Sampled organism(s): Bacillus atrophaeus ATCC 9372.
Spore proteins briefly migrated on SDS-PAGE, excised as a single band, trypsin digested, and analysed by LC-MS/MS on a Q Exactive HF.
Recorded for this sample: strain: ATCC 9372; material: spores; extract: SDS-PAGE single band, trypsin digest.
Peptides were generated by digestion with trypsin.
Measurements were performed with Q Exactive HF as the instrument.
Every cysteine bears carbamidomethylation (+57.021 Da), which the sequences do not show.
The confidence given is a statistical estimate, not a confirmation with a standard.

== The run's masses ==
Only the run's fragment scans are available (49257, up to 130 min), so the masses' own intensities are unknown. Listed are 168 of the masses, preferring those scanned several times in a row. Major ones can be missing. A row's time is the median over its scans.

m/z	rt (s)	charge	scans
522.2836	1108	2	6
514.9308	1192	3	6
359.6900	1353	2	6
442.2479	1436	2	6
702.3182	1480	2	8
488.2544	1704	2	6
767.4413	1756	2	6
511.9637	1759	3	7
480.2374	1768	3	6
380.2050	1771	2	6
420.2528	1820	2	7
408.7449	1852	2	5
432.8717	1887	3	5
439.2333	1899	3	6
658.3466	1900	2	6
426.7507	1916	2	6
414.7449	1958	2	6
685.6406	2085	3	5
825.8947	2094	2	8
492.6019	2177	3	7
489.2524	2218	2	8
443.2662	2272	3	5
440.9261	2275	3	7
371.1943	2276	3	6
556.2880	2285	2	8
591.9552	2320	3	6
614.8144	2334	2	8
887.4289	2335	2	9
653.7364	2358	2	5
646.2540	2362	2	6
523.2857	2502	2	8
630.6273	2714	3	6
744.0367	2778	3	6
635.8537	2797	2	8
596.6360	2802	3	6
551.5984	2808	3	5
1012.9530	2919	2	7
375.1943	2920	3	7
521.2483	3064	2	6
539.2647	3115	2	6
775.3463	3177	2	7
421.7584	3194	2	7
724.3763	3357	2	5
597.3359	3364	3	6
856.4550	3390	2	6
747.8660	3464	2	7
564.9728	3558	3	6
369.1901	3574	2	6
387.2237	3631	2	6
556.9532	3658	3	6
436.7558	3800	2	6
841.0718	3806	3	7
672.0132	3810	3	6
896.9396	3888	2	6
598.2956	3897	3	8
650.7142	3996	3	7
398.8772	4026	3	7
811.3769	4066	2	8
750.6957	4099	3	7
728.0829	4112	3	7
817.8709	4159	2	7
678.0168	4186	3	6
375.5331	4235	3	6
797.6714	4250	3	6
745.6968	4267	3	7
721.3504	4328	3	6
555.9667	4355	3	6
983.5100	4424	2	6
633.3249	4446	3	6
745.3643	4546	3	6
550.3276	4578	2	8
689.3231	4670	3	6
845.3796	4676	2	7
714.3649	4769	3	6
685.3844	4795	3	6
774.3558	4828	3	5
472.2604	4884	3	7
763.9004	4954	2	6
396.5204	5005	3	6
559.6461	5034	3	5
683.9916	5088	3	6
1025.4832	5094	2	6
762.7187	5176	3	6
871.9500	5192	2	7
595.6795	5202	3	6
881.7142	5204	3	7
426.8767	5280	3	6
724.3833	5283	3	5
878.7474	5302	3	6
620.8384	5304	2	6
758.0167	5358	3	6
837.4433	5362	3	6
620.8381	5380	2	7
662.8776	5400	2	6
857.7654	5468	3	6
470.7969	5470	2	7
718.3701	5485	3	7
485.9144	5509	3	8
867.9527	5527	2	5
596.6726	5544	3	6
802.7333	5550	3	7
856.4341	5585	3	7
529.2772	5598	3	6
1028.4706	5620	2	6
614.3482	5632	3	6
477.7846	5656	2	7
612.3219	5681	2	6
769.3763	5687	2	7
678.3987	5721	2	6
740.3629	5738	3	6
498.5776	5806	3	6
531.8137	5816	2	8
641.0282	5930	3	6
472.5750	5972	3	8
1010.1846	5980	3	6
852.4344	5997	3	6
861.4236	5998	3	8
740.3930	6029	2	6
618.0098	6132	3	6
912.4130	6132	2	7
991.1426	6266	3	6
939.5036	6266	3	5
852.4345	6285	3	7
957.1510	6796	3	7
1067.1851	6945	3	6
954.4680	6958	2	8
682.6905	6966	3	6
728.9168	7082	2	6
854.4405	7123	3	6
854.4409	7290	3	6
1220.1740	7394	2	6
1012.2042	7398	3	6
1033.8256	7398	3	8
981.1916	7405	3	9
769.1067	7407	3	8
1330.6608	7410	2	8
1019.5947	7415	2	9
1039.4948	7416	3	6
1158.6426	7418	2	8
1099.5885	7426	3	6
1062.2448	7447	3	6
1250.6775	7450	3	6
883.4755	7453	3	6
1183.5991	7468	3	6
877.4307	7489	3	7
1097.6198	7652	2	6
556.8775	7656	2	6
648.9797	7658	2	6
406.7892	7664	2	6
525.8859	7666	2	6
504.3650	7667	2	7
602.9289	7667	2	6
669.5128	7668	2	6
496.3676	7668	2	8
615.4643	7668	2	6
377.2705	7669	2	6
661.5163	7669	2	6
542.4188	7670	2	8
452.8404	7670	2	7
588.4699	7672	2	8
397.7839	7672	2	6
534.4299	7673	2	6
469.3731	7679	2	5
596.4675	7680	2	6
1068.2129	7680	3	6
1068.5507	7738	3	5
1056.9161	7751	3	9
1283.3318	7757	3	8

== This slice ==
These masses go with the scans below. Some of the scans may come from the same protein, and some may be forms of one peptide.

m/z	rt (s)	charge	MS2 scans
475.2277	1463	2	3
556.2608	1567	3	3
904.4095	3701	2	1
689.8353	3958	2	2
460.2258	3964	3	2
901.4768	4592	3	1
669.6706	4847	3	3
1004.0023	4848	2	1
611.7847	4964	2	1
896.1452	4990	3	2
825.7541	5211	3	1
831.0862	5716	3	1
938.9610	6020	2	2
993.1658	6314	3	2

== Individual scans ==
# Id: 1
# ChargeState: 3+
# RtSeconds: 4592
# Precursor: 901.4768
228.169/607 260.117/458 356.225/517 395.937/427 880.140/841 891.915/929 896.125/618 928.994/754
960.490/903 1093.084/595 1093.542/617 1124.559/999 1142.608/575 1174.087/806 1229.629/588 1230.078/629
Peptide call: VKQVNDVSDSQVM(ox)VTDDRVIIAVR
Assignment confidence: 0.60
Source protein: Spore cortex protein (BATR1942_11680, A0ABM5LZT9), if the peptide is right
Peak labels: 1124.559 y20^2, 960.490 y17^2, 880.140 precursor-CH4SO^3, 1174.087 y21^2, 228.169 b2, 356.225 b3

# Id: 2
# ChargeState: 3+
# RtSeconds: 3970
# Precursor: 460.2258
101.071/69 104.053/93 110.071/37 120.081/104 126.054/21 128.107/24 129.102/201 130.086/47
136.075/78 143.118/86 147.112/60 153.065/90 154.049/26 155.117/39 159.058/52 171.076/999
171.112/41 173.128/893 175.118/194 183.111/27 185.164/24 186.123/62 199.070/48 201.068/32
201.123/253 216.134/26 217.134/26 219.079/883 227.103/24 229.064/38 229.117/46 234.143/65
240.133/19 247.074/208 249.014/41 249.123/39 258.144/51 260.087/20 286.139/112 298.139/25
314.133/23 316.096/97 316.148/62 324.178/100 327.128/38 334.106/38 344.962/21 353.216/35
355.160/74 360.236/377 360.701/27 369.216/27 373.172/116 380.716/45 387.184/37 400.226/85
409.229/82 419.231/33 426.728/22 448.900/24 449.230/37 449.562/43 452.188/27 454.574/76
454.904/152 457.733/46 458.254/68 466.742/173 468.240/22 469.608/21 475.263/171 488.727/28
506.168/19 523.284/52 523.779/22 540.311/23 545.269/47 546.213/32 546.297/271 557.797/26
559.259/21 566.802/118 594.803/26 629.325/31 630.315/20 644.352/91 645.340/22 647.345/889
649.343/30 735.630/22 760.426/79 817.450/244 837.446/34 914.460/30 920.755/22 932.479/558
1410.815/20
Peptide call: DMSIDGITADGKR
Assignment confidence: 0.99
Source protein: Aminopeptidase (BATR1942_04990, A0ABM5LW09)
Peak labels: 173.128 int SI-CO, 647.345 y6, 219.079 a2, 932.479 y9, 360.236 y3, 546.297 y5, 201.123 int SI, 817.450 y8, 247.074 b2, 175.118 y1, 466.742 y9^2, 475.263 y4, 566.802 y11^2, 373.172 int SIDG, 286.139 int IDG, 324.178 y6^2, 316.096 b3-H2O, 104.053 imm M, 143.118 int GI-CO, 400.226 y8-H2O^2, 409.229 y8^2, 760.426 y7, 316.148 int SID, 186.123 int GK, 523.284 y10^2, 229.117 int ID, 457.733 y9-H2O^2, 380.716 y7^2, 171.112 int GI, 334.106 b3, 229.064 b2-H2O, 387.184 int DGIT, 914.460 y9-H2O, 183.111 int SI-H2O, 557.797 y11-H2O^2, 298.139 int SID-H2O, 630.315 y6-NH3

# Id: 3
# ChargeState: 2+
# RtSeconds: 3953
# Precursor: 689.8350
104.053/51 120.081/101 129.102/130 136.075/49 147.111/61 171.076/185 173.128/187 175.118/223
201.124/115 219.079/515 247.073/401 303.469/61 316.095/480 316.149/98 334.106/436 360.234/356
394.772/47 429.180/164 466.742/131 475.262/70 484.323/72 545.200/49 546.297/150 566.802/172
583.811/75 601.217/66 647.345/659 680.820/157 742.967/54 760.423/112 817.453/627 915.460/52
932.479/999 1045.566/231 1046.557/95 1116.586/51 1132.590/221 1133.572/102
The same neutral mass as scan 2, at another charge and at about the same time. Recurring here: that scan's y4, y5, y6, y7, y8, y9, y9^2 and y11^2.
Peptide call: DMSIDGITADGKR
Assignment confidence: 0.99
Source protein: Aminopeptidase (BATR1942_04990, A0ABM5LW09)
Peak labels: 932.479 y9, 647.345 y6, 817.453 y8, 219.079 a2, 316.095 b3-H2O, 334.106 b3, 247.073 b2, 360.234 y3, 1045.566 y10, 175.118 y1, 1132.590 y11, 173.128 int SI-CO, 566.802 y11^2, 429.180 b4-H2O, 680.820 precursor-H2O^2, 546.297 y5, 466.742 y9^2, 201.124 int SI, 760.423 y7, 316.149 int SID, 475.262 y4, 104.053 imm M

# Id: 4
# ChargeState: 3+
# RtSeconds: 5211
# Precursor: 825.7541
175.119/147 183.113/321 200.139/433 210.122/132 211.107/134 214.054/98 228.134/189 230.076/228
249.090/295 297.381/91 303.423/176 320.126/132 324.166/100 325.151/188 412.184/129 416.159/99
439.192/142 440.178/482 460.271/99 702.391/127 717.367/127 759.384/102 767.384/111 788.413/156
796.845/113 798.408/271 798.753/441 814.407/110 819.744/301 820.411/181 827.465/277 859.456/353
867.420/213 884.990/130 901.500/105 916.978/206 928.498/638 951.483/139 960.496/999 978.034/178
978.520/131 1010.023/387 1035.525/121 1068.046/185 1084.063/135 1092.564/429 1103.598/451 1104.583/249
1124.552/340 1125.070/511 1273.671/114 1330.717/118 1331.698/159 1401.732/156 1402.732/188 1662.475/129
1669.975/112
Peptide call: QVNDVSDSQVM(ox)VTDDRVIIAVR
Assignment confidence: 0.90
Source protein: Spore cortex protein (BATR1942_11680, A0ABM5LZT9)
Peak labels: 960.496 y17^2, 928.498 y17-CH4SO^2, 440.178 b4-NH3, 200.139 a2, 1092.564 y20-CH4SO^2, 1010.023 y18^2, 859.456 y15^2, 1124.552 y20^2, 819.744 precursor-H2O^3, 827.465 y15-CH4SO^2, 916.978 y16^2, 228.134 b2, 325.151 b3-NH3, 978.034 y18-CH4SO^2, 175.119 y1, 439.192 b4-H2O, 951.483 y17-H2O^2, 211.107 b2-NH3, 210.122 b2-H2O, 702.391 y12^2, 324.166 b3-H2O

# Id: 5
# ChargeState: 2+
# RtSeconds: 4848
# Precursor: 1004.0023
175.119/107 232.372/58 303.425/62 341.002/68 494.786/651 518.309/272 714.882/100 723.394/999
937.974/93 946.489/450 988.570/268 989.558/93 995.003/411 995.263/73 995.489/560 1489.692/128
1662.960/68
Relative to scan 2, the neutral mass is about 628.33 Da heavier. Shared peaks include scan 2's y1. Moved by the same mass, divided by the ion's charge: that scan's y3 to 988.570 (y8 here), y8^2 to 723.394 (y13^2 here).
Peptide call: DMSIDGITADGKREPVFR
Assignment confidence: 0.90
Source protein: Aminopeptidase (BATR1942_04990, A0ABM5LW09)
Peak labels: 723.394 y13^2, 995.489 precursor-NH3^2, 946.489 y17^2, 995.003 precursor-H2O^2, 518.309 y4, 988.570 y8, 1489.692 b14, 175.119 y1, 714.882 y13-NH3^2, 937.974 y17-NH3^2

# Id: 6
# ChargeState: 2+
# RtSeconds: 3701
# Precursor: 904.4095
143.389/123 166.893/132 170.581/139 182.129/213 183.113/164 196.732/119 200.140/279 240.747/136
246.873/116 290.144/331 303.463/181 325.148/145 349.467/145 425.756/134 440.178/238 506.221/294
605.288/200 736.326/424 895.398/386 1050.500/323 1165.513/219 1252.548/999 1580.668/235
Peptide call: QVNDVSDSQVMVTDDR
Assignment confidence: 0.99
Source protein: Spore cortex protein (BATR1942_11680, A0ABM5LZT9)
Peak labels: 1252.548 y11, 736.326 y6, 895.398 precursor-H2O^2, 290.144 y2, 1050.500 y9, 506.221 y4, 200.140 a2, 440.178 b4-NH3, 1580.668 y14, 1165.513 y10, 605.288 y5, 325.148 b3-NH3

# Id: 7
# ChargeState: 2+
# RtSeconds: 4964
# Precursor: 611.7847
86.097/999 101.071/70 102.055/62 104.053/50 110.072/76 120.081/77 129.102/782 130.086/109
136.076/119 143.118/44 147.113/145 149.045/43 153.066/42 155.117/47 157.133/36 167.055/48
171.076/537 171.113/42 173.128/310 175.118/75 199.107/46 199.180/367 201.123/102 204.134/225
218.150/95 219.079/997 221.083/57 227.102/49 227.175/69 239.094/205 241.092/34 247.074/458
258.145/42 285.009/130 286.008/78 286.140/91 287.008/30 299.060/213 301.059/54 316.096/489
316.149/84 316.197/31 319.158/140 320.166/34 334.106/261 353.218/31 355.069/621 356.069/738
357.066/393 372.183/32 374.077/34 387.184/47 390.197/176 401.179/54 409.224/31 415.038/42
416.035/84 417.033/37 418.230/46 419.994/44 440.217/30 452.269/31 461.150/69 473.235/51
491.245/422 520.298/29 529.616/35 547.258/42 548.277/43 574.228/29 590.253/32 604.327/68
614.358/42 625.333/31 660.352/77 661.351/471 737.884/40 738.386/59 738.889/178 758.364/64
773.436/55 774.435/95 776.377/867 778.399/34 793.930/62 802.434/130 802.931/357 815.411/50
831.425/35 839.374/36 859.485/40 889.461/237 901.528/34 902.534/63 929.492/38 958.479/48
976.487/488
Relative to scan 3, this peptide measures about 156.10 Da lighter. The peaks in common include that scan's b2 and b3. Shifted by that mass: that scan's y3 to 204.134 (y2 here), y4 to 319.158 (y3 here), y5 to 390.197 (y4 here), y6 to 491.245 (y5 here), y7 to 604.327 (y6 here).
Peptide call: DMSIDGITADGK
Assignment confidence: 0.99
Source protein: Aminopeptidase (BATR1942_04990, A0ABM5LW09)
Peak labels: 86.097 imm L/I, 219.079 a2, 776.377 y8, 129.102 y1-H2O, 316.096 b3-H2O, 976.487 y10, 661.351 y7, 247.074 b2, 491.245 y5, 173.128 int SI-CO, 334.106 b3, 889.461 y9, 204.134 y2, 390.197 y4, 147.113 y1, 319.158 y3, 130.086 y1-NH3, 201.123 int SI, 286.140 int IDG, 316.149 int SID, 604.327 y6, 758.364 y8-H2O, 473.235 y5-H2O, 104.053 imm M, 958.479 y10-H2O, 387.184 int DGIT, 143.118 int GI-CO, 171.113 int GI, 372.183 y4-H2O
Probable co-eluting peptide: LIKSDEEIKILEEAAK/3 at m/z 610.35, with 218.150 y2, 227.175 b2, 418.230 y4, 660.352 y6, 773.436 y7, 815.411 b7, 901.528 y8

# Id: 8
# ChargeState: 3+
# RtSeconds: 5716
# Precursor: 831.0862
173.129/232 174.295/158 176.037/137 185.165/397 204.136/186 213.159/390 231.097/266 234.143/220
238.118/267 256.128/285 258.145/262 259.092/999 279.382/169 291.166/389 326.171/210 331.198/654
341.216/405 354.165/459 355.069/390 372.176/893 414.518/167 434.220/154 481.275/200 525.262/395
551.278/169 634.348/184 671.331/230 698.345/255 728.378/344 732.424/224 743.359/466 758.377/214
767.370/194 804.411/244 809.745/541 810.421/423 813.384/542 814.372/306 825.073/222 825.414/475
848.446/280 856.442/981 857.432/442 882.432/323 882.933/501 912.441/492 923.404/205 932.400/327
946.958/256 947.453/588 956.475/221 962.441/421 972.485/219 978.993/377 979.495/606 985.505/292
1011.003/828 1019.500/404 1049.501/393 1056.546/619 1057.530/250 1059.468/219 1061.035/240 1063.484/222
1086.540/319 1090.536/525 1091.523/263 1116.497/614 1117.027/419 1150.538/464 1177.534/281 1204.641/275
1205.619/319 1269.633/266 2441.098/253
Peptide call: EELVKEGLNESITHVDFM(ox)IGSK
Assignment confidence: 0.99
Source protein: Aminopeptidase (BATR1942_04990, A0ABM5LW09)
Peak labels: 259.092 b2, 372.176 b3, 1011.003 y18^2, 813.384 y7, 809.745 precursor-CH4SO^3, 882.933 y16^2 M+1, 912.441 y8, 825.414 precursor-NH3^3, 1150.538 y10, 354.165 b3-H2O, 525.262 y9^2, 1049.501 y9, 291.166 y3, 728.378 b6, 882.432 y16^2, 985.505 y9-CH4SO, 848.446 y8-CH4SO, 231.097 a2, 258.145 int IGS, 946.958 y17^2, 698.345 y6, 825.073 precursor-H2O^3, 234.143 y2, 551.278 y5

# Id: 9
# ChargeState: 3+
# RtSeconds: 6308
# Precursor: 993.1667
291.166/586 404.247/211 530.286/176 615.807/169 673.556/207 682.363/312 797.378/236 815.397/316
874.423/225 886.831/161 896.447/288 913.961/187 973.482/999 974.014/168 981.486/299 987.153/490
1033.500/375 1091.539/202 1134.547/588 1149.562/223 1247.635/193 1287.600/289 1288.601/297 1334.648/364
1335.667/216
Peptide call: QMSREELVKEGLNESITHVDFMIGSK
Assignment confidence: 0.90
Source protein: Aminopeptidase (BATR1942_04990, A0ABM5LW09)
Peak labels: 973.482 b8, 1134.547 y10, 291.166 y3, 987.153 precursor-H2O^3, 1033.500 y9, 1334.648 y12, 682.363 y6, 1287.600 b22^2, 896.447 y8, 797.378 y7, 874.423 b7, 1335.667 b23-NH3^2, 404.247 y4, 1247.635 y11, 913.961 b16-NH3^2, 615.807 b10^2

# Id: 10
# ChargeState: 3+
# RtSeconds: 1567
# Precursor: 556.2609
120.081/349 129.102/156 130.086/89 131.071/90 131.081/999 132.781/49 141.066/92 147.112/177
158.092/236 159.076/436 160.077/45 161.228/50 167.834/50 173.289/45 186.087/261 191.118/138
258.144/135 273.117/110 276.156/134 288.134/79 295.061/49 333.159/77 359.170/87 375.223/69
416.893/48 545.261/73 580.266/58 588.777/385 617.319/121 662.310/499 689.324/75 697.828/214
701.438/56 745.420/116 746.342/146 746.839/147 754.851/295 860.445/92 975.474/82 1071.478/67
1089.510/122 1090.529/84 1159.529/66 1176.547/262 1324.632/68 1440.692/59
Peptide call: SANAFSNDDKNQVEK
Assignment confidence: 0.99
Source protein: Spore cortex protein (BATR1942_11680, A0ABM5LZT9)
Peak labels: 131.081 a2, 662.310 y11^2, 159.076 b2, 588.777 y10^2, 120.081 imm F, 754.851 y13^2, 1176.547 y10, 186.087 int AN, 158.092 int AN-CO, 697.828 y12^2, 147.112 y1, 129.102 y1-H2O, 746.839 y13-NH3^2 M+1, 746.342 y13-NH3^2, 258.144 y2-H2O, 276.156 y2, 1089.510 y9, 617.319 y5, 745.420 y6, 273.117 b3, 141.066 b2-H2O, 860.445 y7, 130.086 y1-NH3, 975.474 y8, 545.261 y9^2, 375.223 y3, 1159.529 y10-NH3, 580.266 y10-NH3^2

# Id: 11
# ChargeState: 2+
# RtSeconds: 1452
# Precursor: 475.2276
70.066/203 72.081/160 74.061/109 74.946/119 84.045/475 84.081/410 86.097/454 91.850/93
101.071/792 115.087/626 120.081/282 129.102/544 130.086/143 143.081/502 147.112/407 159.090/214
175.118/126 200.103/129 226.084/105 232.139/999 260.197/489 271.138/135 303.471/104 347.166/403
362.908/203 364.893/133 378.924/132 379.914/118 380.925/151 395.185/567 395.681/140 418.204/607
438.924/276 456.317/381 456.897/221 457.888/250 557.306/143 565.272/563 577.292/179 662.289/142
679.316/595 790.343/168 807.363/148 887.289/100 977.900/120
Peptide call: AAQNFADGR
Assignment confidence: 0.99
Source protein: Spore cortex protein (BATR1942_11680, A0ABM5LZT9)
Peak labels: 232.139 y2, 101.071 imm Q, 115.087 a2, 418.204 y4, 679.316 y6, 395.185 y7-H2O^2, 565.272 y5, 143.081 b2, 84.045 imm Q-NH3, 347.166 y3, 120.081 imm F, 790.343 y7-NH3, 807.363 y7, 662.289 y6-NH3, 395.681 y7-NH3^2, 271.138 b3, 200.103 int AQ, 175.118 y1

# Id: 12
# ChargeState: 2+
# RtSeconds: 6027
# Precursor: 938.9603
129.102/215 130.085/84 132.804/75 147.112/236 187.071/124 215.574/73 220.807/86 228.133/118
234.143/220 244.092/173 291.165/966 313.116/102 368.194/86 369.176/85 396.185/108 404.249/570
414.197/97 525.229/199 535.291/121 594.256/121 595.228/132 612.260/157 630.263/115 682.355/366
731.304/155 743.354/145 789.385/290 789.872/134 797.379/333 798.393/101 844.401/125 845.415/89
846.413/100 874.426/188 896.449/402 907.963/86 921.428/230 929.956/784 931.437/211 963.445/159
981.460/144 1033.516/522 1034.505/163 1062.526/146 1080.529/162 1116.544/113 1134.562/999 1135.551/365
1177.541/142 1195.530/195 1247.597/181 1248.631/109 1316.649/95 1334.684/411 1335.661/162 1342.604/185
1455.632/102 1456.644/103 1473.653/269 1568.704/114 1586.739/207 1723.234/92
Compared with scan 9, this peptide measures about 1100.57 Da lighter. Shared peaks include scan 9's y3, y4, y6, y7, y8, y9 and y10.
Peptide call: EGLNESITHVDFMIGSK
Assignment confidence: 0.99
Source protein: Aminopeptidase (BATR1942_04990, A0ABM5LW09)
Peak labels: 1134.562 y10, 291.165 y3, 929.956 precursor-H2O^2, 404.249 y4, 1033.516 y9, 1334.684 y12, 896.449 y8, 682.355 y6, 797.379 y7, 789.385 y14^2, 1473.653 b13, 147.112 y1, 234.143 y2, 129.102 y1-H2O, 1586.739 b14, 525.229 b5-H2O, 874.426 y16^2, 1342.604 b12, 244.092 int NE, 1080.529 b10, 963.445 b9-H2O, 612.260 b6-H2O, 1062.526 b10-H2O, 743.354 b7, 981.460 b9, 1177.541 b11-H2O, 844.401 b8, 187.071 b2, 535.291 y5, 228.133 int LN, 630.263 b6, 1116.544 y10-H2O, 396.185 b4-H2O, 1456.644 b13-NH3, 1455.632 b13-H2O, 414.197 b4, 1316.649 y12-H2O, 130.085 y1-NH3

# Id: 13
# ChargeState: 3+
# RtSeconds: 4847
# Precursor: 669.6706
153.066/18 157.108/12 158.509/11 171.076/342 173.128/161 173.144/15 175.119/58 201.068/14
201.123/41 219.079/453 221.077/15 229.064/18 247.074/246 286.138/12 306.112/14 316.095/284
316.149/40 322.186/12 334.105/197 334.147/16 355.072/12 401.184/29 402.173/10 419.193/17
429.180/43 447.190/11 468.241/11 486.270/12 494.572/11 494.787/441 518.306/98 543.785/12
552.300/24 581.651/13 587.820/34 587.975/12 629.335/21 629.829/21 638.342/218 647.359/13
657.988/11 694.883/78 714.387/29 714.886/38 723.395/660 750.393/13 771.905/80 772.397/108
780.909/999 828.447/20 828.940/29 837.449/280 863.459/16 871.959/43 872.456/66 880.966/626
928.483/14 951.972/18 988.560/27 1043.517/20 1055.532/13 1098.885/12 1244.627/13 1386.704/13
Same neutral mass as scan 5, at another charge and at about the same time. Shared peaks include scan 5's y1, y4, y8 and y13^2.
Peptide call: DMSIDGITADGKREPVFR
Assignment confidence: 0.99
Source protein: Aminopeptidase (BATR1942_04990, A0ABM5LW09)
Peak labels: 780.909 y14^2, 723.395 y13^2, 880.966 y16^2, 219.079 a2, 494.787 y8^2, 316.095 b3-H2O, 837.449 y15^2, 247.074 b2, 638.342 y11^2, 334.105 b3, 173.128 int SI-CO, 772.397 y14-NH3^2, 518.306 y4, 771.905 y14-H2O^2, 694.883 y12^2, 872.456 y16-NH3^2, 175.119 y1, 871.959 y16-H2O^2, 429.180 b4-H2O, 201.123 int SI, 316.149 int SID, 714.886 y13-NH3^2, 587.820 y10^2, 828.940 y15-NH3^2, 714.387 y13-H2O^2, 988.560 y8, 552.300 y9^2, 629.829 y11-NH3^2, 629.335 y5-H2O, 828.447 y15-H2O^2, 229.064 b2-H2O, 419.193 a4, 306.112 a3, 486.270 y8-NH3^2, 543.785 y9-NH3^2, 286.138 int IDG, 157.108 y1-H2O, 322.186 y2, 447.190 b4

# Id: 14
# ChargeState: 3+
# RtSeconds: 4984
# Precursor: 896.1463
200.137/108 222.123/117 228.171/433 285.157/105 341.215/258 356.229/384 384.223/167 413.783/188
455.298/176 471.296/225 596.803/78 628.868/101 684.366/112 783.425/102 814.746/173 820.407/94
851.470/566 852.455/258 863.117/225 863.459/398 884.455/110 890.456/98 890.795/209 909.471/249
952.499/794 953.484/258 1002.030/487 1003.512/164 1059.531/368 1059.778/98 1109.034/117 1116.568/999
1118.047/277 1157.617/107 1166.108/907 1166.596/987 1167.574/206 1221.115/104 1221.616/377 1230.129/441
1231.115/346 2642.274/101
Peptide call: VKQVNDVSDSQVMVTDDRVIIAVR
Assignment confidence: 0.90
Source protein: Spore cortex protein (BATR1942_11680, A0ABM5LZT9)
Peak labels: 1116.568 y20^2, 1166.108 y21^2, 952.499 y17^2, 851.470 y15^2, 1002.030 y18^2, 1230.129 y22^2, 228.171 b2, 863.459 y23^3 M+1, 356.229 b3, 1221.616 y22-NH3^2, 1059.531 y19^2, 852.455 b8-H2O, 471.296 y8^2, 863.117 y23^3, 890.795 precursor-NH3^3 M+1, 413.783 y7^2, 455.298 b4, 684.366 b6, 1221.115 y22-H2O^2, 783.425 b7, 628.868 y11^2, 890.456 precursor-NH3^3

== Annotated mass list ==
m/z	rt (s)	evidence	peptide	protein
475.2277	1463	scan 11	AAQNFADGR	Spore cortex protein (A0ABM5LZT9)
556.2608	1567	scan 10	SANAFSNDDKNQVEK	Spore cortex protein (A0ABM5LZT9)
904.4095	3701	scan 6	QVNDVSDSQVMVTDDR	Spore cortex protein (A0ABM5LZT9)
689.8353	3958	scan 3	DMSIDGITADGKR	Aminopeptidase (A0ABM5LW09)
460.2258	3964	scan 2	DMSIDGITADGKR	Aminopeptidase (A0ABM5LW09)
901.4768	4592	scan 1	VKQVNDVSDSQVM(ox)VTDDRVIIAVR (uncertain)	Spore cortex protein (A0ABM5LZT9), if the peptide is right
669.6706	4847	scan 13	DMSIDGITADGKREPVFR	Aminopeptidase (A0ABM5LW09)
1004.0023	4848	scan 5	DMSIDGITADGKREPVFR	Aminopeptidase (A0ABM5LW09)
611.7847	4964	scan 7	DMSIDGITADGK	Aminopeptidase (A0ABM5LW09)
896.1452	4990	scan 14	VKQVNDVSDSQVMVTDDRVIIAVR	Spore cortex protein (A0ABM5LZT9)
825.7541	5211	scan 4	QVNDVSDSQVM(ox)VTDDRVIIAVR	Spore cortex protein (A0ABM5LZT9)
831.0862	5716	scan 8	EELVKEGLNESITHVDFM(ox)IGSK	Aminopeptidase (A0ABM5LW09)
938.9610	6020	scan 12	EGLNESITHVDFMIGSK	Aminopeptidase (A0ABM5LW09)
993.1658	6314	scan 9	QMSREELVKEGLNESITHVDFMIGSK	Aminopeptidase (A0ABM5LW09)

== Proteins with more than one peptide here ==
- Scans 2, 3, 5, 7, 8, 9, 12 and 13: 6 peptides of Aminopeptidase (BATR1942_04990, A0ABM5LW09). These scans cover residues 361-404 of its 410 residues.
- Scans 4, 6, 10, 11 and 14: 5 peptides of Spore cortex protein (BATR1942_11680, A0ABM5LZT9). These scans cover residues 135-182 of its 202 residues. Scan 1 may belong here too.